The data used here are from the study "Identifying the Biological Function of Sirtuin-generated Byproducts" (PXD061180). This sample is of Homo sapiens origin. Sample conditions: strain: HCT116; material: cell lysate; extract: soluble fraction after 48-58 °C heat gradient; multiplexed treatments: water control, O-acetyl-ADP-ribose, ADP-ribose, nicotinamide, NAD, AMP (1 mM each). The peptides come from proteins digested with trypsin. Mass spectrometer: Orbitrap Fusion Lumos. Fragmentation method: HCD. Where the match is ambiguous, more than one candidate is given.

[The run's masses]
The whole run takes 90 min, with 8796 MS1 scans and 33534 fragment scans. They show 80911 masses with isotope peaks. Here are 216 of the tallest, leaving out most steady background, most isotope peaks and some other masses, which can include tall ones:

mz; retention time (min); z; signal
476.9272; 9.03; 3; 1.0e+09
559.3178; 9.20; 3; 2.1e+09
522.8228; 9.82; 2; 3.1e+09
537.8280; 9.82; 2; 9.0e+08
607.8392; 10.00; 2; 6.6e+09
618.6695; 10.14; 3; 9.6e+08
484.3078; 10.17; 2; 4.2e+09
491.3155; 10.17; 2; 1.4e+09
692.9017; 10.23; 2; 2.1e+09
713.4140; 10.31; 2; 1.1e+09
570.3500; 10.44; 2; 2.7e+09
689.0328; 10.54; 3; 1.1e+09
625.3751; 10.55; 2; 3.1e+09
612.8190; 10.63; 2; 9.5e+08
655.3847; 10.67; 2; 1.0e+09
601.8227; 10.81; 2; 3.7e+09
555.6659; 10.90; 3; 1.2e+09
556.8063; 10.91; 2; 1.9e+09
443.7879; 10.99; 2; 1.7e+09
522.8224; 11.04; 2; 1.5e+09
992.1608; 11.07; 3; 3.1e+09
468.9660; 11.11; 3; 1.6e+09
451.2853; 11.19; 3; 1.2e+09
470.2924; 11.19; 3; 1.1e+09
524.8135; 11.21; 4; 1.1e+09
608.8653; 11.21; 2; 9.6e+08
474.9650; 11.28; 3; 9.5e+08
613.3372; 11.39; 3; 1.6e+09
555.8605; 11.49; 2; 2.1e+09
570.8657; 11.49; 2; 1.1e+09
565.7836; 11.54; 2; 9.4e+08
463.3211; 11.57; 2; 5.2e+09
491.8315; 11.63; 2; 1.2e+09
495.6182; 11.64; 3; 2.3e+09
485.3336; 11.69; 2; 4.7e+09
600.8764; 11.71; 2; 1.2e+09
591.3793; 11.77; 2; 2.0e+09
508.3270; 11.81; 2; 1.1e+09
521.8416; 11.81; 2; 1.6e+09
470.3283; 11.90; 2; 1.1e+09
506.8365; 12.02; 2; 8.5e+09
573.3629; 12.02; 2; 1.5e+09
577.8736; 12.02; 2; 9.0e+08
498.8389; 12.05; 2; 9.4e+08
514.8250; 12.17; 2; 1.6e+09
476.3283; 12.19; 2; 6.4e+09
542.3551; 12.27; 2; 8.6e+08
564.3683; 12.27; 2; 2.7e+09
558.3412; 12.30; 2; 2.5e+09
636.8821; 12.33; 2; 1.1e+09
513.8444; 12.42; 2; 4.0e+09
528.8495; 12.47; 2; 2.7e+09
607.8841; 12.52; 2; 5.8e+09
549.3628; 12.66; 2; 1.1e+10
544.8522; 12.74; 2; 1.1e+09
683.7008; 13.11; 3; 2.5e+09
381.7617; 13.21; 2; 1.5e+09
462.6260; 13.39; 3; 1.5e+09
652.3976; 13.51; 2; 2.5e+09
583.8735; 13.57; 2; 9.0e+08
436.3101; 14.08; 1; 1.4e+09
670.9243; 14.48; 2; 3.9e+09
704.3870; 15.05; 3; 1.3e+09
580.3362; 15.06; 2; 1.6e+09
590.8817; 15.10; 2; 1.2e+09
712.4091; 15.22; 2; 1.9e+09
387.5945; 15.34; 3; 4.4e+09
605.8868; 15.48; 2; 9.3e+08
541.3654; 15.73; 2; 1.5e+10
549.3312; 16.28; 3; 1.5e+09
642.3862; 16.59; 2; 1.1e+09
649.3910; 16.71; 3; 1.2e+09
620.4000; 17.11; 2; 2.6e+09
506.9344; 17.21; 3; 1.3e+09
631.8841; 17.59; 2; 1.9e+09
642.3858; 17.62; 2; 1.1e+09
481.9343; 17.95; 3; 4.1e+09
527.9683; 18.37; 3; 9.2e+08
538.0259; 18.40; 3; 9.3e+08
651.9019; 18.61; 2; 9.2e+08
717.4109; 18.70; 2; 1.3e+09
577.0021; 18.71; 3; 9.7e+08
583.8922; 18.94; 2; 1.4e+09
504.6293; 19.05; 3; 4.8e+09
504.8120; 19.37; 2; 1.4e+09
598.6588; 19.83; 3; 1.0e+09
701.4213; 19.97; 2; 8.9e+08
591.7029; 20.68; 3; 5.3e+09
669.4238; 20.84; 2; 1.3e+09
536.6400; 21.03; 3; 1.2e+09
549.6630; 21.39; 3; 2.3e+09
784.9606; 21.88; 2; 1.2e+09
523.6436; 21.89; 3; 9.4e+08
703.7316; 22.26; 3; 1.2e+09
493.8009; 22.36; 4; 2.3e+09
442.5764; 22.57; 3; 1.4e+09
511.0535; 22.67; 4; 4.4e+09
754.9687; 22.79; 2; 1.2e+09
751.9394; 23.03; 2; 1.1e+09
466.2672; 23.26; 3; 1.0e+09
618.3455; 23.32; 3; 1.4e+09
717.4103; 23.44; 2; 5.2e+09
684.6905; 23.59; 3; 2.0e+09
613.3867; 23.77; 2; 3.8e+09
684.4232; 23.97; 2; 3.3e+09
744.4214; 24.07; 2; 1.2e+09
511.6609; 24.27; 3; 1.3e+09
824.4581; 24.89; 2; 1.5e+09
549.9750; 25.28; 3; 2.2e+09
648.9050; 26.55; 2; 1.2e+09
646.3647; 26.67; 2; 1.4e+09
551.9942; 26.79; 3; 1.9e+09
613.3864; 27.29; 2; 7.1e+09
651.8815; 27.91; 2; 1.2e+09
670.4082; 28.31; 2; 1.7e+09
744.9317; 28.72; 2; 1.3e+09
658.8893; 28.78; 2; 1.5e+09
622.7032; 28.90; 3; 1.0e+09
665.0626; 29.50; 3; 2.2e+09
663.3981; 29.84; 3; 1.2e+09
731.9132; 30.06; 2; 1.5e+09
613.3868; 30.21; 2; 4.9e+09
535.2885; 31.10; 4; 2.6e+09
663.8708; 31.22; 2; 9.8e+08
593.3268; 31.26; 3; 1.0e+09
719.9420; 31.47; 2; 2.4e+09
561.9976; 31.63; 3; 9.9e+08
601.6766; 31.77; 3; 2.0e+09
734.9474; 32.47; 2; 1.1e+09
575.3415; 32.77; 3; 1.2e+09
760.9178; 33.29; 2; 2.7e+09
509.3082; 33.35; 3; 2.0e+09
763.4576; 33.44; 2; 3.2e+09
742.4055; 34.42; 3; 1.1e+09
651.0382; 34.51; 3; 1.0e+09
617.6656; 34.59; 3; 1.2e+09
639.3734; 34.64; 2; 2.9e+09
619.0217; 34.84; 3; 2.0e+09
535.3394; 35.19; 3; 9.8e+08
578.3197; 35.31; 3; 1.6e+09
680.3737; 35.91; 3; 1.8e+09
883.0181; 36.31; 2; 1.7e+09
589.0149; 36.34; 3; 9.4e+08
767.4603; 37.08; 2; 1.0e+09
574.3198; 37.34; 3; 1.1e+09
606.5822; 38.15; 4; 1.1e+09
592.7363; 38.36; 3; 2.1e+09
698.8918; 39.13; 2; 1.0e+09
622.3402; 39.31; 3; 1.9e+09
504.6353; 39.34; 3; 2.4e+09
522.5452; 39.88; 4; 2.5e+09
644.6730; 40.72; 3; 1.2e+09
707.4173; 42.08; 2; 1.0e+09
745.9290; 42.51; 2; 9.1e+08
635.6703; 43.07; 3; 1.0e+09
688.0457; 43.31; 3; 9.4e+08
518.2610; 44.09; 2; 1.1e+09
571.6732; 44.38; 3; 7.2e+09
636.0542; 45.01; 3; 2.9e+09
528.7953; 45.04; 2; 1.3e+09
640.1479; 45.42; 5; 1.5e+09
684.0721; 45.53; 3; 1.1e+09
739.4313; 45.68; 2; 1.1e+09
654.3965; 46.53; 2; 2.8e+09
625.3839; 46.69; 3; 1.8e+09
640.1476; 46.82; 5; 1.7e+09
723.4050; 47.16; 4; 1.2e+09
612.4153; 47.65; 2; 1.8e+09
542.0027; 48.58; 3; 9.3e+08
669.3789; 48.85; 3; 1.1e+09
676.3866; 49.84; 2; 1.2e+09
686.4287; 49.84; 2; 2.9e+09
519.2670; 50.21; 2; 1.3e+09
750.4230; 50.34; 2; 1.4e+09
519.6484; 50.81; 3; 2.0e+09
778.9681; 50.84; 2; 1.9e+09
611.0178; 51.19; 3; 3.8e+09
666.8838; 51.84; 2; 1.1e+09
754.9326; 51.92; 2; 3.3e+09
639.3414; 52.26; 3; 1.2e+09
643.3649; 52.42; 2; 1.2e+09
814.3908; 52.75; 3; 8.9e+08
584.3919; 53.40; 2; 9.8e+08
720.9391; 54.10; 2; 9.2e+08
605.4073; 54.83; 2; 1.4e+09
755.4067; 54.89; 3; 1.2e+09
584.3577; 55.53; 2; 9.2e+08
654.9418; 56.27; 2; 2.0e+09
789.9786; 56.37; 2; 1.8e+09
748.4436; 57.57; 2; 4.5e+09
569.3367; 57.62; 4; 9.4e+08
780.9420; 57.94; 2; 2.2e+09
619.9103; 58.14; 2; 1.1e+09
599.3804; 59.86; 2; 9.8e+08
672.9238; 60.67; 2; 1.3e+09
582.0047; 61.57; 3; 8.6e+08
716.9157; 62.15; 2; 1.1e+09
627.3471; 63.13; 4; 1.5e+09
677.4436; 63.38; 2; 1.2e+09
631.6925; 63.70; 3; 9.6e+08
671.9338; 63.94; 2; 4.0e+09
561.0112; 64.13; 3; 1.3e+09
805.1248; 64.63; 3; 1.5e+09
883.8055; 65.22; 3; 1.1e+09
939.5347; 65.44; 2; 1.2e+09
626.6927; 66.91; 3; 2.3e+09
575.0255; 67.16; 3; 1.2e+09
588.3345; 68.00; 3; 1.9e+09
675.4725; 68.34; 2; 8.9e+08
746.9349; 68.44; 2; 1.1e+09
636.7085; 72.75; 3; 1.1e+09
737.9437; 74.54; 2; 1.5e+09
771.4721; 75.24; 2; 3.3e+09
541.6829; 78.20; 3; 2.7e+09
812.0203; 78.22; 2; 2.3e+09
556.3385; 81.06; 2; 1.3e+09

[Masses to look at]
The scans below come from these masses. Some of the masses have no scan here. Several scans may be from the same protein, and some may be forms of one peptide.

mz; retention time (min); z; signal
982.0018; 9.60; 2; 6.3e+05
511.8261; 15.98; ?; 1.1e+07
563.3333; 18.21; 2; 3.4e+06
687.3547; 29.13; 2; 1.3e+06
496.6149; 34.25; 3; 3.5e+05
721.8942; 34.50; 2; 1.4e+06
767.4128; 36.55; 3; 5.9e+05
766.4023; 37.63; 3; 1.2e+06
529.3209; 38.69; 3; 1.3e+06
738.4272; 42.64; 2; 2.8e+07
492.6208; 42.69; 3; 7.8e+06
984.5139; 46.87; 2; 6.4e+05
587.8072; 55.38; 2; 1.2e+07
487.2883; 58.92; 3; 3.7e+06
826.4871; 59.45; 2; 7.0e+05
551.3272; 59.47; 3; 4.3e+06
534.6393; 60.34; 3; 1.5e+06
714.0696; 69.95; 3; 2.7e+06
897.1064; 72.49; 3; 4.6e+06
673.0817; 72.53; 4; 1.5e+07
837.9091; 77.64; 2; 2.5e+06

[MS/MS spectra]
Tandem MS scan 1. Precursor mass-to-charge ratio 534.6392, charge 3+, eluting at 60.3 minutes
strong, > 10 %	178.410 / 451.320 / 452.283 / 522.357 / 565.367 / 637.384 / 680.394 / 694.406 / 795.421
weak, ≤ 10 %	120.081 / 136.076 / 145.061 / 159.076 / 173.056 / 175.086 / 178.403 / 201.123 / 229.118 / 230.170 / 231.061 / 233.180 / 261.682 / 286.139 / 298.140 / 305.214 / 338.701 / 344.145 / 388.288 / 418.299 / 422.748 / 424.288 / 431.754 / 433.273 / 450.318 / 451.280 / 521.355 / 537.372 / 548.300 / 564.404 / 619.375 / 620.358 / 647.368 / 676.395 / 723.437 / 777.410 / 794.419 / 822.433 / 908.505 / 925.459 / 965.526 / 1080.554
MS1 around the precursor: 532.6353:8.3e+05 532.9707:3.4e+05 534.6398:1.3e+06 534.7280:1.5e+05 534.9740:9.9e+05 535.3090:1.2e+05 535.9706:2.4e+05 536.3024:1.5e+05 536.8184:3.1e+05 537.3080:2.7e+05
What each peak is:
451.320 → y1
522.357 → y2
261.682 → y2^2+
637.384 → y3
694.406 → y4
452.283 → b1
565.367 → b2
680.394 → b3
795.421 → b4
908.505 → b5
965.526 → b6
1080.554 → b7
619.375 → y3-H2O
620.358 → y3-NH3
676.395 → y4-H2O
777.410 → b4-H2O
424.288 → a1
537.372 → a2
145.061 → internal GN[+0.9840]-CO
173.056 → internal GN[+0.9840]
201.123 → internal LD-CO
229.118 → internal LD
231.061 → internal DD
286.139 → internal DLG
344.145 → internal LDD
120.081 → F immonium
305.214 → intact tag
Plausible peptides:
  [+304.2071]-FLDDLGN[+0.9840]AK[+304.2071], probability 0.99
From: BAG family molecular chaperone regulator 2 (BAG2, O95816)

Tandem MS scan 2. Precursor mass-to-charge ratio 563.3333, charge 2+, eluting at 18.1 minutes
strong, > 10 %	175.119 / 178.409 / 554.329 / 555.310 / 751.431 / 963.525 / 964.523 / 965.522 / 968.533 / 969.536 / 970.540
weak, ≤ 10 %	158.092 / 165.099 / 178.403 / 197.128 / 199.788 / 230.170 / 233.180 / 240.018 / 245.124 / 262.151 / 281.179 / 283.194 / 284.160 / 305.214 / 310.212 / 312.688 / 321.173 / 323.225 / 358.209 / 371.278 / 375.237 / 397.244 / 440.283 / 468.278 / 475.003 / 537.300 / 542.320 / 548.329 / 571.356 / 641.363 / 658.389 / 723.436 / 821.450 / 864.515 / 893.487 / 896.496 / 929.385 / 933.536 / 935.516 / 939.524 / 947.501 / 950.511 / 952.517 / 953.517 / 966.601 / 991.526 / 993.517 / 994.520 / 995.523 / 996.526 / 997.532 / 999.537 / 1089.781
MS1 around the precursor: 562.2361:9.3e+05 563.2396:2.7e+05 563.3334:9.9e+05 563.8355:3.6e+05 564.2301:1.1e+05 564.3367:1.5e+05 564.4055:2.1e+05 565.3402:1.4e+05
What each peak is:
175.119 → y1
262.151 → y2
375.237 → y3
571.356 → y5
658.389 → y6
468.278 → b1
555.310 → b2
751.431 → b4
864.515 → b5
158.092 → y1-NH3
245.124 → y2-NH3
358.209 → y3-NH3
641.363 → y6-NH3
537.300 → b2-H2O
933.536 → b6-H2O
440.283 → a1
723.436 → a4
554.329 → p-H2O^2+
284.160 → internal SPV
310.212 → internal PVL
397.244 → internal SPVL
305.214 → intact tag
Plausible peptides:
  [+304.2071]-YSPVLSR, probability 0.98
From: Conserved oligomeric Golgi complex subunit 1 (COG1, Q8WTW3)

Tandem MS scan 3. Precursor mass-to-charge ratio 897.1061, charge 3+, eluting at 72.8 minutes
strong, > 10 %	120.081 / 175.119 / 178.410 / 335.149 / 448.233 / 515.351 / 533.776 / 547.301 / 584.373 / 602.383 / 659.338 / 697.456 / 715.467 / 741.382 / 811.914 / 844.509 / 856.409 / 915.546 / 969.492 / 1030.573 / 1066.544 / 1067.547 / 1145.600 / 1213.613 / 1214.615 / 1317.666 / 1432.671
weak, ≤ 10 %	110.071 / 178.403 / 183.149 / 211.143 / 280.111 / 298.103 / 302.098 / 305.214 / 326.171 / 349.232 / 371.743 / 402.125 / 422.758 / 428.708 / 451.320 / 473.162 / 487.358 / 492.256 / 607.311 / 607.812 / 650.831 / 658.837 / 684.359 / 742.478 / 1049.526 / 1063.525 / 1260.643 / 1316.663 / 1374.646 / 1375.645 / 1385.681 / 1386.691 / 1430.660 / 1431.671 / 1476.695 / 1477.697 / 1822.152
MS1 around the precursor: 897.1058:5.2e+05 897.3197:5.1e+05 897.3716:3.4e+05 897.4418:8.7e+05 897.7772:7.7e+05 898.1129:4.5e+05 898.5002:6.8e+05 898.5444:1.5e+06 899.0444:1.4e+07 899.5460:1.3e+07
What each peak is:
175.119 → y1
335.149 → y2
448.233 → y3
547.301 → y4
684.359 → y5
741.382 → y6
856.409 → y7
428.708 → y7^2+
969.492 → y8
1066.544 → y9
533.776 → y9^2+
1213.613 → y10
607.311 → y10^2+
1430.660 → y12
515.351 → b2
602.383 → b3
715.467 → b4
844.509 → b5
915.546 → b6
1030.573 → b7
1145.600 → b8
1316.663 → b10
1476.695 → b11
1049.526 → y9-NH3
584.373 → b3-H2O
697.456 → b4-H2O
487.358 → a2
183.149 → internal PL-CO
211.143 → internal PL
302.098 → internal ADD
326.171 → internal PLD
402.125 → internal DDNG
110.071 → H immonium
120.081 → F immonium
305.214 → intact tag
1067.547 → y9 M+1
1214.615 → y10 M+1
1317.666 → b10 M+1
1477.697 → b11 M+1
Plausible peptides:
  [+304.2071]-PLSIEADDNGC[+57.0215]FPLDGHVLC[+57.0215]R, probability 0.99
From: Zyxin (ZYX, Q15942)

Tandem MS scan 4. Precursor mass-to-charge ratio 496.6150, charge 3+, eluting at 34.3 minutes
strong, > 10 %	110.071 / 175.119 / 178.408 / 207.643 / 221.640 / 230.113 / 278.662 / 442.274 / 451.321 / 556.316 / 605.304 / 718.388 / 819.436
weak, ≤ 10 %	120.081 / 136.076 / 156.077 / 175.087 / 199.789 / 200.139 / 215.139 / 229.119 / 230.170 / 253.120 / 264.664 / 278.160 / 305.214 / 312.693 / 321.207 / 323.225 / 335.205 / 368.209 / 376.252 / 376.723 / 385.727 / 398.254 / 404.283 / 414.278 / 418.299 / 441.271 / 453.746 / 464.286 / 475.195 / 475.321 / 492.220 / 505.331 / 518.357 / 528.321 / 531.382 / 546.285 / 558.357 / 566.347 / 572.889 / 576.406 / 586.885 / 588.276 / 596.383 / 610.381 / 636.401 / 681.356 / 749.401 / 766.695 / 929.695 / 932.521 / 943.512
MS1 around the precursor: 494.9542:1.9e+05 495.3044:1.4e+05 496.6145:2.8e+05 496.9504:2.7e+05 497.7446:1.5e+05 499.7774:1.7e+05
What each peak is:
175.119 → y1
492.220 → y3
605.304 → y4
718.388 → y5
819.436 → y6
932.521 → y7
442.274 → b1
221.640 → b1^2+
556.316 → b2
278.662 → b2^2+
335.205 → b3^2+
385.727 → b4^2+
475.195 → y3-NH3
588.276 → y4-NH3
376.723 → b4-H2O^2+
414.278 → a1
528.321 → a2
215.139 → internal IT
110.071 → H immonium
305.214 → intact tag
Plausible peptides:
  [+304.2071]-HNITLLW[+15.9949]DR, probability 0.75
  something unlisted, probability 0.25
From: Mitochondrial disaggregase (CLPB, Q9H078), if the peptide is right

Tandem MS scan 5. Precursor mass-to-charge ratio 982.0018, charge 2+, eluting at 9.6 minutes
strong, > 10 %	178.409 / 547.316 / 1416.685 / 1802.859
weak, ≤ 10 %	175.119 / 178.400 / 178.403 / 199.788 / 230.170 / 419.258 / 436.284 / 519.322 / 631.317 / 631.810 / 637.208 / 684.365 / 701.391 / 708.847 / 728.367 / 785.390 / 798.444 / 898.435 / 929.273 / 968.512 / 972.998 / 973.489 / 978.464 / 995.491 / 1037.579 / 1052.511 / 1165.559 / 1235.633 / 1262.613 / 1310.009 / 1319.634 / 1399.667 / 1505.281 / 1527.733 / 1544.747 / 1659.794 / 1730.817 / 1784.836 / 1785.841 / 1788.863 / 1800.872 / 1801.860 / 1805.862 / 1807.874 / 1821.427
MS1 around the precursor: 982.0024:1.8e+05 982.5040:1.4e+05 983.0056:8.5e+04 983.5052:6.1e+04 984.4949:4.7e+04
What each peak is:
175.119 → y1
631.317 → y7
728.367 → y8
785.390 → y9
898.435 → y10
995.491 → y11
1052.511 → y12
1165.559 → y13
1262.613 → y14
631.810 → y14^2+
1319.634 → y15
1416.685 → y16
708.847 → y16^2+
1544.747 → y17
419.258 → b1
547.316 → b2
701.391 → b4
798.444 → b5
968.512 → b7
1235.633 → b10
978.464 → y11-NH3
1399.667 → y16-NH3
684.365 → b4-NH3
519.322 → a2
972.998 → p-H2O^2+
973.489 → p-NH3^2+
Plausible peptides:
  [+304.2071]-NQPGPP[+15.9949]GPP[+15.9949]GPP[+15.9949]GSAGAR, probability 0.75
  something unlisted, probability 0.25
From: Collagen alpha-1(XII) chain (COL12A1, Q99715), if the peptide is right

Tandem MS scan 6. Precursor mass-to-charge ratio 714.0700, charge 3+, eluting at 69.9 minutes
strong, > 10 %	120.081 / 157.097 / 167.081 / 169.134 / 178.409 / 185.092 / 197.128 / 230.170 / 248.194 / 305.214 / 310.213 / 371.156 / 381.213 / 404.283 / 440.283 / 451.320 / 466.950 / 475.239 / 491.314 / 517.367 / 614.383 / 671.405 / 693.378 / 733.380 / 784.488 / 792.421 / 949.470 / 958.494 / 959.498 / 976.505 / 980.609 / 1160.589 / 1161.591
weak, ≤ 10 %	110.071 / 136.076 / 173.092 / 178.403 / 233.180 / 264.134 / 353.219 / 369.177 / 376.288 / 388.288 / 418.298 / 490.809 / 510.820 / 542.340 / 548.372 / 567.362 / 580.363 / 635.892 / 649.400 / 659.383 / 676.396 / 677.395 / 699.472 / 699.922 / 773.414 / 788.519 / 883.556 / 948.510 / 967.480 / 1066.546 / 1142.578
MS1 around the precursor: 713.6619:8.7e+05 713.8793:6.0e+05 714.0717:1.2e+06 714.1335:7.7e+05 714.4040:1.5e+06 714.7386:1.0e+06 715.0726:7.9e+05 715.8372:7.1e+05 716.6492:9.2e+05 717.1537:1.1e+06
What each peak is:
451.320 → y1
614.383 → y2
671.405 → y3
784.488 → y4
883.556 → y5
980.609 → y6
490.809 → y6^2+
404.283 → b1
491.314 → b2
677.395 → b3
792.421 → b4
976.505 → b6
1160.589 → b8
659.383 → b3-H2O
958.494 → b6-H2O
1142.578 → b8-H2O
376.288 → a1
649.400 → a3
948.510 → a6
157.097 → internal PS-CO
167.081 → internal PS-H2O
169.134 → internal PV-CO
185.092 → internal PS
197.128 → internal PV
310.213 → internal PVL
369.177 → internal PSPS
381.213 → internal PSPV
136.076 → Y immonium
305.214 → intact tag
959.498 → b6-H2O M+1
1161.591 → b8 M+1
Plausible peptides:
  [+304.2071]-VSWDPSPSPVLGYK[+304.2071], probability 0.99
From: Collagen alpha-1(XII) chain (COL12A1, Q99715)

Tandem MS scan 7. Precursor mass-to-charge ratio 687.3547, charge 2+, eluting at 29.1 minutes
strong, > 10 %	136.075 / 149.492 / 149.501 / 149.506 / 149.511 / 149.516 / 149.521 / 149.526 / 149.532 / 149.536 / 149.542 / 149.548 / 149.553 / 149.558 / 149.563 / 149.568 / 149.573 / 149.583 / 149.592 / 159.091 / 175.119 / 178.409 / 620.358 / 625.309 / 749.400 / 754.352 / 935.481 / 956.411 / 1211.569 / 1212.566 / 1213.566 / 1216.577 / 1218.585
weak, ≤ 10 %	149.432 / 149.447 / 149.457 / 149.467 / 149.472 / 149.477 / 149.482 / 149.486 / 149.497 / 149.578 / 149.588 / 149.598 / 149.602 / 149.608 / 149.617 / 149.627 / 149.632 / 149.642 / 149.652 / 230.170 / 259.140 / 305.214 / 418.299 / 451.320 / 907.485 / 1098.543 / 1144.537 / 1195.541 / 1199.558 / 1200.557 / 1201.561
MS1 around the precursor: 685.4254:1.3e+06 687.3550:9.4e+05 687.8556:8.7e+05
What each peak is:
175.119 → y1
625.309 → y4
754.352 → y5
956.411 → y7
418.299 → b1
620.358 → b3
749.400 → b4
935.481 → b5
1098.543 → b6
259.140 → y2-NH3
907.485 → a5
136.075 → Y immonium
159.091 → W immonium
305.214 → intact tag
Plausible peptides:
  [+304.2071]-ISDEWYTR, probability 0.99
From: Collagen alpha-1(XII) chain (COL12A1, Q99715)

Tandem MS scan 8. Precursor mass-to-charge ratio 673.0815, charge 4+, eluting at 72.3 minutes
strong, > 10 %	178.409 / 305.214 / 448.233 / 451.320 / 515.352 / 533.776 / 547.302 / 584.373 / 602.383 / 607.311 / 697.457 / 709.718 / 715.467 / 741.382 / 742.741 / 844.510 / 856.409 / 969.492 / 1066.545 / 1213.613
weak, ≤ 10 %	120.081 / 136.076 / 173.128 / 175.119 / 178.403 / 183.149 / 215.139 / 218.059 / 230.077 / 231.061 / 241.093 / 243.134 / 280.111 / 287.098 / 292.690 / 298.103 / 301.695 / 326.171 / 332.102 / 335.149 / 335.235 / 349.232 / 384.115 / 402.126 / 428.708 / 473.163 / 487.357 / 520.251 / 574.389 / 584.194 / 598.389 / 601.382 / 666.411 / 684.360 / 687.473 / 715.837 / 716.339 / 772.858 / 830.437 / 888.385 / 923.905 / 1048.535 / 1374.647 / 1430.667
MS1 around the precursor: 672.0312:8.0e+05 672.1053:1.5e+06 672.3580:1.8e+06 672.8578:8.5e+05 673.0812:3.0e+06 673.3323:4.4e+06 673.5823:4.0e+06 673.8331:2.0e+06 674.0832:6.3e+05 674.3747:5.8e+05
Same neutral mass as scan 3, in a different charge state and at about the same time. Recurring here: scan 3's y7, y7^2+, y8, y9, y9^2+, y10, y10^2+ and y12.
What each peak is:
175.119 → y1
335.149 → y2
448.233 → y3
547.302 → y4
684.360 → y5
741.382 → y6
856.409 → y7
428.708 → y7^2+
969.492 → y8
1066.545 → y9
533.776 → y9^2+
1213.613 → y10
607.311 → y10^2+
1430.667 → y12
715.837 → y12^2+
772.858 → y13^2+
515.352 → b2
602.383 → b3
715.467 → b4
844.510 → b5
1048.535 → y9-H2O
584.373 → b3-H2O
697.457 → b4-H2O
487.357 → a2
574.389 → a3
687.473 → a4
215.139 → internal IE-CO
218.059 → internal GC[+57.0215]
230.077 → internal DN
231.061 → internal DD
243.134 → internal IE
287.098 → internal DNG
326.171 → internal PLD
332.102 → internal NGC[+57.0215]
402.126 → internal DDNG
520.251 → internal PLDGH
120.081 → F immonium
305.214 → intact tag
716.339 → y12^2+ M+1
Plausible peptides:
  [+304.2071]-PLSIEADDNGC[+57.0215]FPLDGHVLC[+57.0215]R, probability 0.99
From: Zyxin (ZYX, Q15942)

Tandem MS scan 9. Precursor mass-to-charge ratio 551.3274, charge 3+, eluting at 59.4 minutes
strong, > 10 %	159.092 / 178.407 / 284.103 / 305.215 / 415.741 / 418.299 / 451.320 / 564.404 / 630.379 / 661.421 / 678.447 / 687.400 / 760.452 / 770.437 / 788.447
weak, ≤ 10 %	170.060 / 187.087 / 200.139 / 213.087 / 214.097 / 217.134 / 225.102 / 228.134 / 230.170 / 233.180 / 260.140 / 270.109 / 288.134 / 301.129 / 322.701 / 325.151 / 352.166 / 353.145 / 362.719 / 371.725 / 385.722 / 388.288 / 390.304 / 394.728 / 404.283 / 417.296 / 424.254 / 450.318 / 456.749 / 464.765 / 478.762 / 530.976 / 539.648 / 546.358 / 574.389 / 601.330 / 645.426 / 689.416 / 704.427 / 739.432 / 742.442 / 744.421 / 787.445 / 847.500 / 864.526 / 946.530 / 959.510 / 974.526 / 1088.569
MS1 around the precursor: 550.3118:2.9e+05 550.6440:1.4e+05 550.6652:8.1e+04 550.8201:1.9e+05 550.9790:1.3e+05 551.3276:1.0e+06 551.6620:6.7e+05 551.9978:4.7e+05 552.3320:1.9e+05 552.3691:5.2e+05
What each peak is:
451.320 → y1
564.404 → y2
678.447 → y3
864.526 → y4
418.299 → b1
630.379 → b3
687.400 → b4
788.447 → b5
974.526 → b6
1088.569 → b7
661.421 → y3-NH3
847.500 → y4-NH3
424.254 → y4-NH3^2+
770.437 → b5-H2O
390.304 → a1
760.452 → a5
946.530 → a6
200.139 → internal NL-CO
213.087 → internal PD
228.134 → internal NL
260.140 → internal TW-CO
270.109 → internal PDG
288.134 → internal TW
301.129 → internal WN
159.092 → W immonium
305.215 → intact tag
Plausible peptides:
  [+304.2071]-LPDGTWNLK[+304.2071], probability 0.99
From: Dual specificity tyrosine-phosphorylation-regulated kinase 1A (DYRK1A, Q13627)

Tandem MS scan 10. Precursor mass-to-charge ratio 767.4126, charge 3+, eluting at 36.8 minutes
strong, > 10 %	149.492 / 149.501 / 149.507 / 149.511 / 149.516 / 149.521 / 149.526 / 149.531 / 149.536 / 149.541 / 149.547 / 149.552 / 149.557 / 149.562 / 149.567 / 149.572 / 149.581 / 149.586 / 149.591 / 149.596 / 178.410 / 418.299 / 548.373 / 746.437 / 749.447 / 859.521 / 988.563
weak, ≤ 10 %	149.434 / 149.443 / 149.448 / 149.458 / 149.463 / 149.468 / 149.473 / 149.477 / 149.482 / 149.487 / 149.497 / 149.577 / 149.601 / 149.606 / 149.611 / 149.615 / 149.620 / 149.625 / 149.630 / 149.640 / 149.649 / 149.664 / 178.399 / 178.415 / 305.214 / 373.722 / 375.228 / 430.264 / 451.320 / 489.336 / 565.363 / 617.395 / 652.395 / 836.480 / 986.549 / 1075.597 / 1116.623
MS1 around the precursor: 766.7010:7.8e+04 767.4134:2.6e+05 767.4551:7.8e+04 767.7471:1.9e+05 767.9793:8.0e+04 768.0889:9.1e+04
What each peak is:
451.320 → y1
565.363 → y2
652.395 → y3
749.447 → y4
375.228 → y4^2+
836.480 → y5
489.336 → b2
617.395 → b3
746.437 → b4
859.521 → b5
988.563 → b6
1075.597 → b7
305.214 → intact tag
Plausible peptides:
  [+304.2071]-ALQELESSTSNSPSNK[+304.2071], probability 0.90
From: Conserved oligomeric Golgi complex subunit 1 (COG1, Q8WTW3)

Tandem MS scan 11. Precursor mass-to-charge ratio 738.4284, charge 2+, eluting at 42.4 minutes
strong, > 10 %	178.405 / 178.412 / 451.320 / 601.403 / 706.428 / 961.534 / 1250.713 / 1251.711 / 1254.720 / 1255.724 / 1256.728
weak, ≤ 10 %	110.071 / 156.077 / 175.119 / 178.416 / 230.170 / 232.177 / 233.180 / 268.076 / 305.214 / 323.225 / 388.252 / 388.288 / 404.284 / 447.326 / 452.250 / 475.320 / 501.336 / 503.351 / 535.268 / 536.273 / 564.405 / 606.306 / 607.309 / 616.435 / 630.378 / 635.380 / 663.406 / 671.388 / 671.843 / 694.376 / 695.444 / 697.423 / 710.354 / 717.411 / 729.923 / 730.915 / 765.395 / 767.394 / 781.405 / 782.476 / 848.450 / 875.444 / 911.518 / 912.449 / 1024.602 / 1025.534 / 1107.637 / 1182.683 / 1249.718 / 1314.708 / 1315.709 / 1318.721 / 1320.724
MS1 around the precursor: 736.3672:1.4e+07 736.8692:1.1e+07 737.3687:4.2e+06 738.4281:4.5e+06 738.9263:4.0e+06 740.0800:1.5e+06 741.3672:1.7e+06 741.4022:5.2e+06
What each peak is:
451.320 → y1
564.405 → y2
782.476 → y4
911.518 → y5
1024.602 → y6
452.250 → b1
694.376 → b3
912.449 → b5
1025.534 → b6
501.336 → b2-CH4SO
630.378 → b3-CH4SO
848.450 → b5-CH4SO
961.534 → b6-CH4SO
706.428 → p-CH4SO^2+
305.214 → intact tag
Plausible peptides:
  [+304.2071]-M[+15.9949]LEAM[+15.9949]IK[+304.2071], probability 0.90
From: MICAL-like protein 1 (MICALL1, Q8N3F8)

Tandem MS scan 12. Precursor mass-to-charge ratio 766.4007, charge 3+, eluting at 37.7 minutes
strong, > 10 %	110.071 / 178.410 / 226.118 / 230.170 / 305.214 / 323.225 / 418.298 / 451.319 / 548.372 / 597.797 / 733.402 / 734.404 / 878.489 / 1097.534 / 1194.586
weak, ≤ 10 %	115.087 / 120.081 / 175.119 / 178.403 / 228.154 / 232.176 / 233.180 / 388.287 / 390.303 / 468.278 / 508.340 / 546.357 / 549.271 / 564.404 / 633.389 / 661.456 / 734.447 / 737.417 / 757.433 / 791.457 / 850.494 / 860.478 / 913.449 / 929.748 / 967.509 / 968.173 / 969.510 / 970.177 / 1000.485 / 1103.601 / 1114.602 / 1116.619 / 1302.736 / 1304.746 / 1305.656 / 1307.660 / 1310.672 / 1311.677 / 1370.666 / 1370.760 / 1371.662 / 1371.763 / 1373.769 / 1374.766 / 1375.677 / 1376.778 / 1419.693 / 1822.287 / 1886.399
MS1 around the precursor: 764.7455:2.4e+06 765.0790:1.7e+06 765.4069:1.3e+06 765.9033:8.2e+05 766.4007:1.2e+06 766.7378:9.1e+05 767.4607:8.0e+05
What each peak is:
175.119 → y1
913.449 → y7
1000.485 → y8
1097.534 → y9
549.271 → y9^2+
1194.586 → y10
597.797 → y10^2+
1419.693 → y12
418.298 → b1
633.389 → b4
791.457 → b6
878.489 → b7
1103.601 → b9
860.478 → b7-H2O
390.303 → a1
548.372 → a3
850.494 → a7
120.081 → F immonium
305.214 → intact tag
Plausible peptides:
  [+304.2071]-LSAGTGSPQPPSFTYAQQR, probability 0.99
From: Zyxin (ZYX, Q15942)

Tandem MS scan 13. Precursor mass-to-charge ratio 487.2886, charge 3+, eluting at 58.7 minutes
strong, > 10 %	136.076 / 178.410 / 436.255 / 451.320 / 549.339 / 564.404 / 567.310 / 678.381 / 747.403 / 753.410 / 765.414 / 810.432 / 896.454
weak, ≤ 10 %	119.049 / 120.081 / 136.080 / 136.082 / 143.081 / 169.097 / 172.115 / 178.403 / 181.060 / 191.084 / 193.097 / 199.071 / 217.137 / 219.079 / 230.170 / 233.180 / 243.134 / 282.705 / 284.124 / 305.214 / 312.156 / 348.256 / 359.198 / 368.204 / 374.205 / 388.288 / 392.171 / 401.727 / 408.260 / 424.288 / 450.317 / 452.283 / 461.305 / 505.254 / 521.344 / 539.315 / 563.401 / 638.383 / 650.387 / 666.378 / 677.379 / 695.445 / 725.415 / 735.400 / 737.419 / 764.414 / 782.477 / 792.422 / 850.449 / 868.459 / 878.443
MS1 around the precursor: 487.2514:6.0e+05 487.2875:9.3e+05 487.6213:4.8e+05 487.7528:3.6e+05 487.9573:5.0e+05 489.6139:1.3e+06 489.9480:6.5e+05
Compared with scan 11, the neutral mass is about 16.00 Da lighter. Shared peaks include that scan's y1, y2 and y4. Moved by the same mass: scan 11's b1 to 436.255, b3 to 678.381, b5 to 896.454.
What each peak is:
451.320 → y1
564.404 → y2
282.705 → y2^2+
782.477 → y4
436.255 → b1
549.339 → b2
678.381 → b3
896.454 → b5
878.443 → b5-H2O
408.260 → a1
521.344 → a2
650.387 → a3
868.459 → a5
191.084 → internal AM[+15.9949]-CO
219.079 → internal AM[+15.9949]
243.134 → internal LE
305.214 → intact tag
Plausible peptides:
  [+304.2071]-MLEAM[+15.9949]IK[+304.2071], probability 0.95
From: MICAL-like protein 1 (MICALL1, Q8N3F8)

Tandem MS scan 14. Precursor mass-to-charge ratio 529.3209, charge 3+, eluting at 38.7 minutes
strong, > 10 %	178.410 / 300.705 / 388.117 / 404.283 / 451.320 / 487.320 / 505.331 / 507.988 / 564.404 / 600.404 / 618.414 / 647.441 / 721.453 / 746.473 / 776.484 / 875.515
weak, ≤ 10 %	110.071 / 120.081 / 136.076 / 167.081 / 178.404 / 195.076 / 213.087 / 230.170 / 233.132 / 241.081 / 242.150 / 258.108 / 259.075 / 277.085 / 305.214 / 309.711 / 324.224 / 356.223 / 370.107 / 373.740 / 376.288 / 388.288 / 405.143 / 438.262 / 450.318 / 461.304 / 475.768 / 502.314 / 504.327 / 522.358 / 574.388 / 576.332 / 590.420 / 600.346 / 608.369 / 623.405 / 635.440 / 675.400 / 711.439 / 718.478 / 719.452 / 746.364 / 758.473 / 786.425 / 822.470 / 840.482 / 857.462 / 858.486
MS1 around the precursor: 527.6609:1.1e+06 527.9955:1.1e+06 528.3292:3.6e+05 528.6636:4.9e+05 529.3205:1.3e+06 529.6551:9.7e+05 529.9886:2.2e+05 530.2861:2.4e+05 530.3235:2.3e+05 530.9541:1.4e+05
What each peak is:
451.320 → y1
564.404 → y2
711.439 → y3
356.223 → y3^2+
840.482 → y4
404.283 → b1
505.331 → b2
618.414 → b3
746.473 → b4
875.515 → b5
647.441 → y3-CH4SO
324.224 → y3-CH4SO^2+
776.484 → y4-CH4SO
822.470 → y4-H2O
475.768 → y5-H2O^2+
487.320 → b2-H2O
600.404 → b3-H2O
858.486 → b5-NH3
376.288 → a1
590.420 → a3
718.478 → a4
507.988 → p-CH4SO^3+
242.150 → internal LQ
258.108 → internal QE
259.075 → internal EM[+15.9949]-H2O
277.085 → internal EM[+15.9949]
405.143 → internal QEM[+15.9949]
305.214 → intact tag
Plausible peptides:
  [+304.2071]-VTLQEM[+15.9949]LK[+304.2071], probability 0.99
From: Conserved oligomeric Golgi complex subunit 1 (COG1, Q8WTW3)

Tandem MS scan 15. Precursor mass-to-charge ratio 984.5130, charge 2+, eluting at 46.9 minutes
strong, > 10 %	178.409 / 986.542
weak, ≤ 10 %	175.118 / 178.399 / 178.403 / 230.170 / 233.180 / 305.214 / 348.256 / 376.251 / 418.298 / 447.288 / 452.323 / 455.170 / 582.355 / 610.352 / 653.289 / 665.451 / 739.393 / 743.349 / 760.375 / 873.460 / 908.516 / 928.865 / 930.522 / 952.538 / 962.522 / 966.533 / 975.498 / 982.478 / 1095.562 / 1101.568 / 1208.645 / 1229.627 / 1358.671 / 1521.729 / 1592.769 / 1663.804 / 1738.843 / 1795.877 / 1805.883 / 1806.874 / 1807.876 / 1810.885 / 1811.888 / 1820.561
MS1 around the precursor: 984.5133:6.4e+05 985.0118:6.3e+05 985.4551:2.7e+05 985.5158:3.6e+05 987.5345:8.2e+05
What each peak is:
175.118 → y1
760.375 → y7
873.460 → y8
986.542 → y9
1101.568 → y10
1229.627 → y11
1358.671 → y12
1521.729 → y13
1592.769 → y14
376.251 → b1
447.288 → b2
610.352 → b3
739.393 → b4
982.478 → b6
1095.562 → b7
1208.645 → b8
743.349 → y7-NH3
1663.804 → b13-NH3
348.256 → a1
582.355 → a3
975.498 → p-H2O^2+
305.214 → intact tag
Plausible peptides:
  [+304.2071]-AAYEQDLLPGGC[+57.0215]TLR, probability 0.99
From: Mitochondrial disaggregase (CLPB, Q9H078)

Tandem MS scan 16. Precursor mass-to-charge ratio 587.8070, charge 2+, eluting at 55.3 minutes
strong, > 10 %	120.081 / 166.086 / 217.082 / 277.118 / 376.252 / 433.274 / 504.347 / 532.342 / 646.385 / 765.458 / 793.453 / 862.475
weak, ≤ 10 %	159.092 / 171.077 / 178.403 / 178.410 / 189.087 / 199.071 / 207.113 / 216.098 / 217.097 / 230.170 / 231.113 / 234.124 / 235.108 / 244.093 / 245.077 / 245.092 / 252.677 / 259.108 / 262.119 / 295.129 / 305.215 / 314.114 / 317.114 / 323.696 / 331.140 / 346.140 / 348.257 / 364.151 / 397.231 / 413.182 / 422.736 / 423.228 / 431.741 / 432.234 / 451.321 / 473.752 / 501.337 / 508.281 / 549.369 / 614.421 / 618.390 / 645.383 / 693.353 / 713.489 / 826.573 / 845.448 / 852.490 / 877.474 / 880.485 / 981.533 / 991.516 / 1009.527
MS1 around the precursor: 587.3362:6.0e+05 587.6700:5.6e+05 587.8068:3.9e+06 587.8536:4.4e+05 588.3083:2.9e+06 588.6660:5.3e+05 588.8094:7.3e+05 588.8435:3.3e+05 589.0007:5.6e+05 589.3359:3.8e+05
What each peak is:
166.086 → y1
295.129 → y2
376.252 → b1
433.274 → b2
532.342 → b3
646.385 → b4
793.453 → b5
880.485 → b6
1009.527 → b7
277.118 → y2-H2O
364.151 → y3-H2O
862.475 → b6-H2O
991.516 → b7-H2O
348.257 → a1
504.347 → a3
618.390 → a4
765.458 → a5
852.490 → a6
981.533 → a7
189.087 → internal SE-CO
199.071 → internal SE-H2O
207.113 → internal FS-CO
217.082 → internal SE
217.097 → internal FS-H2O
234.124 → internal NF-CO
235.108 → internal FS
262.119 → internal NF
120.081 → F immonium
305.215 → intact tag
Plausible peptides:
  [+304.2071]-AGVNFSEF, probability 0.99
From: Programmed cell death protein 6 (PDCD6, O75340)

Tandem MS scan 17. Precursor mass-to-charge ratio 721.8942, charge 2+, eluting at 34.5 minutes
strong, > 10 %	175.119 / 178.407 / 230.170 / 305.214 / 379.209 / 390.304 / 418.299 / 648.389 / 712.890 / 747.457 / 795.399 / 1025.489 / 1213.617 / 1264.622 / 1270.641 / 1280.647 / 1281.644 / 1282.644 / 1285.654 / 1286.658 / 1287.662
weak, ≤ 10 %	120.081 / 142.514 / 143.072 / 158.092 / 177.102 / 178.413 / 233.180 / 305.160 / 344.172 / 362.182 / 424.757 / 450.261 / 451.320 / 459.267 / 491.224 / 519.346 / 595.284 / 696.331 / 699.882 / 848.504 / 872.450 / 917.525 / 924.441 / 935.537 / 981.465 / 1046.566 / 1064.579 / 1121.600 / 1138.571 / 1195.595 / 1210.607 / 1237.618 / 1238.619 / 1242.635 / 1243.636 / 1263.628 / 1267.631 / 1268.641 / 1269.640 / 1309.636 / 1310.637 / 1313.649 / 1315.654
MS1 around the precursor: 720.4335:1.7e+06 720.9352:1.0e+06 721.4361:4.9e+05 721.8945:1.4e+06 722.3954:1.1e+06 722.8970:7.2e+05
What each peak is:
175.119 → y1
379.209 → y3
595.284 → y5
696.331 → y6
795.399 → y7
924.441 → y8
1025.489 → y9
418.299 → b1
519.346 → b2
648.389 → b3
747.457 → b4
848.504 → b5
935.537 → b6
1064.579 → b7
1121.600 → b8
158.092 → y1-NH3
305.160 → y2-NH3
362.182 → y3-NH3
491.224 → y4-NH3
917.525 → b6-H2O
1046.566 → b7-H2O
390.304 → a1
712.890 → p-H2O^2+
120.081 → F immonium
305.214 → intact tag
Plausible peptides:
  [+304.2071]-ITEVTSEGFR, probability 0.99
From: Collagen alpha-1(XII) chain (COL12A1, Q99715)

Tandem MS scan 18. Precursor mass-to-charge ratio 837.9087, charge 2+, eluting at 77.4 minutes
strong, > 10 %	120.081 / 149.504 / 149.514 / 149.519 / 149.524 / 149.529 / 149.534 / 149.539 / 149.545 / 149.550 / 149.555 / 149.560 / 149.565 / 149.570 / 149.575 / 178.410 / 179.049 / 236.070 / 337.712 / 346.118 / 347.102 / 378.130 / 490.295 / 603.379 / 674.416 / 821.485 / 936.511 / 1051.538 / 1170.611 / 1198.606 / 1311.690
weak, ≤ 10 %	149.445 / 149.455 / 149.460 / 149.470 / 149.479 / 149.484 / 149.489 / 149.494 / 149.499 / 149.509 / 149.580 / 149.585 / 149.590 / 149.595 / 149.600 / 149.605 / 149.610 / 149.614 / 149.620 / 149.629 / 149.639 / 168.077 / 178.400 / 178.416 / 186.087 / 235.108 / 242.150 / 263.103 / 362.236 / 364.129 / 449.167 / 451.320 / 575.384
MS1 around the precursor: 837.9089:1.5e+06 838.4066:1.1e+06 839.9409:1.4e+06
What each peak is:
179.049 → y1
236.070 → y2
364.129 → y3
362.236 → b1
490.295 → b2
603.379 → b3
674.416 → b4
821.485 → b5
936.511 → b6
1051.538 → b7
1198.606 → b8
1311.690 → b9
346.118 → y3-H2O
347.102 → y3-NH3
575.384 → a3
1170.611 → a8
186.087 → internal QG
235.108 → internal FD-CO
242.150 → internal QI
263.103 → internal FD
378.130 → internal FDD
449.167 → internal AFDD
120.081 → F immonium
Plausible peptides:
  [+304.2071]-GQIAFDDFIQGC[+57.0215], probability 0.99
From: Programmed cell death protein 6 (PDCD6, O75340)

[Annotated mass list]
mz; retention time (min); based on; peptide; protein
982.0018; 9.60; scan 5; [+304.2071]-NQPGPP[+15.9949]GPP[+15.9949]GPP[+15.9949]GSAGAR (uncertain); COL12A1, if the peptide is right
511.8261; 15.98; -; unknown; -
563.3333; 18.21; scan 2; [+304.2071]-YSPVLSR; COG1
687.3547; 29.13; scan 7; [+304.2071]-ISDEWYTR; COL12A1
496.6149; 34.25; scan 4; [+304.2071]-HNITLLW[+15.9949]DR (uncertain); CLPB, if the peptide is right
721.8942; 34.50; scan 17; [+304.2071]-ITEVTSEGFR; COL12A1
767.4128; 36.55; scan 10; [+304.2071]-ALQELESSTSNSPSNK[+304.2071]; COG1
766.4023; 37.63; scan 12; [+304.2071]-LSAGTGSPQPPSFTYAQQR; ZYX
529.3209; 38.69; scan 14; [+304.2071]-VTLQEM[+15.9949]LK[+304.2071]; COG1
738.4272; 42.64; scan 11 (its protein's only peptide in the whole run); [+304.2071]-M[+15.9949]LEAM[+15.9949]IK[+304.2071]; MICALL1 (rests on one peptide)
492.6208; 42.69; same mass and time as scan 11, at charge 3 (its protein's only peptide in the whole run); [+304.2071]-M[+15.9949]LEAM[+15.9949]IK[+304.2071]; MICALL1 (rests on one peptide)
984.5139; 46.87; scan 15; [+304.2071]-AAYEQDLLPGGC[+57.0215]TLR; CLPB
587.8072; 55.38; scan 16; [+304.2071]-AGVNFSEF; PDCD6
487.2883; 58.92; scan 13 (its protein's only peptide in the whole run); [+304.2071]-MLEAM[+15.9949]IK[+304.2071]; MICALL1 (rests on one peptide)
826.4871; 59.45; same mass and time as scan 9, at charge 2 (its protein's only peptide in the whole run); [+304.2071]-LPDGTWNLK[+304.2071]; DYRK1A (rests on one peptide)
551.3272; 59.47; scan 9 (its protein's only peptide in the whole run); [+304.2071]-LPDGTWNLK[+304.2071]; DYRK1A (rests on one peptide)
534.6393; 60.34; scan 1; [+304.2071]-FLDDLGN[+0.9840]AK[+304.2071]; BAG2
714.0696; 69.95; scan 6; [+304.2071]-VSWDPSPSPVLGYK[+304.2071]; COL12A1
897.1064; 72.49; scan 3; [+304.2071]-PLSIEADDNGC[+57.0215]FPLDGHVLC[+57.0215]R; ZYX
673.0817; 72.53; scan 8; [+304.2071]-PLSIEADDNGC[+57.0215]FPLDGHVLC[+57.0215]R; ZYX
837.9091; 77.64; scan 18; [+304.2071]-GQIAFDDFIQGC[+57.0215]; PDCD6

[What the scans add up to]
- Scans 2, 10 and 14: 3 peptides of Conserved oligomeric Golgi complex subunit 1 (COG1, Q8WTW3). These scans cover residues 166-172, 448-463 and 767-774 of its 980 residues.
- Scans 3, 8 and 12: 2 peptides of Zyxin (ZYX, Q15942). These scans cover residues 302-320 and 543-563 of its 572 residues.
- Scans 6, 7 and 17: 3 peptides of Collagen alpha-1(XII) chain (COL12A1, Q99715). These scans cover residues 1663-1672, 2124-2131 and 2134-2147 of its 3063 residues. Scan 5 may belong here too.
- Scans 16 and 18: 2 peptides of Programmed cell death protein 6 (PDCD6, O75340). These scans cover residues 78-85 and 144-155 of its 191 residues.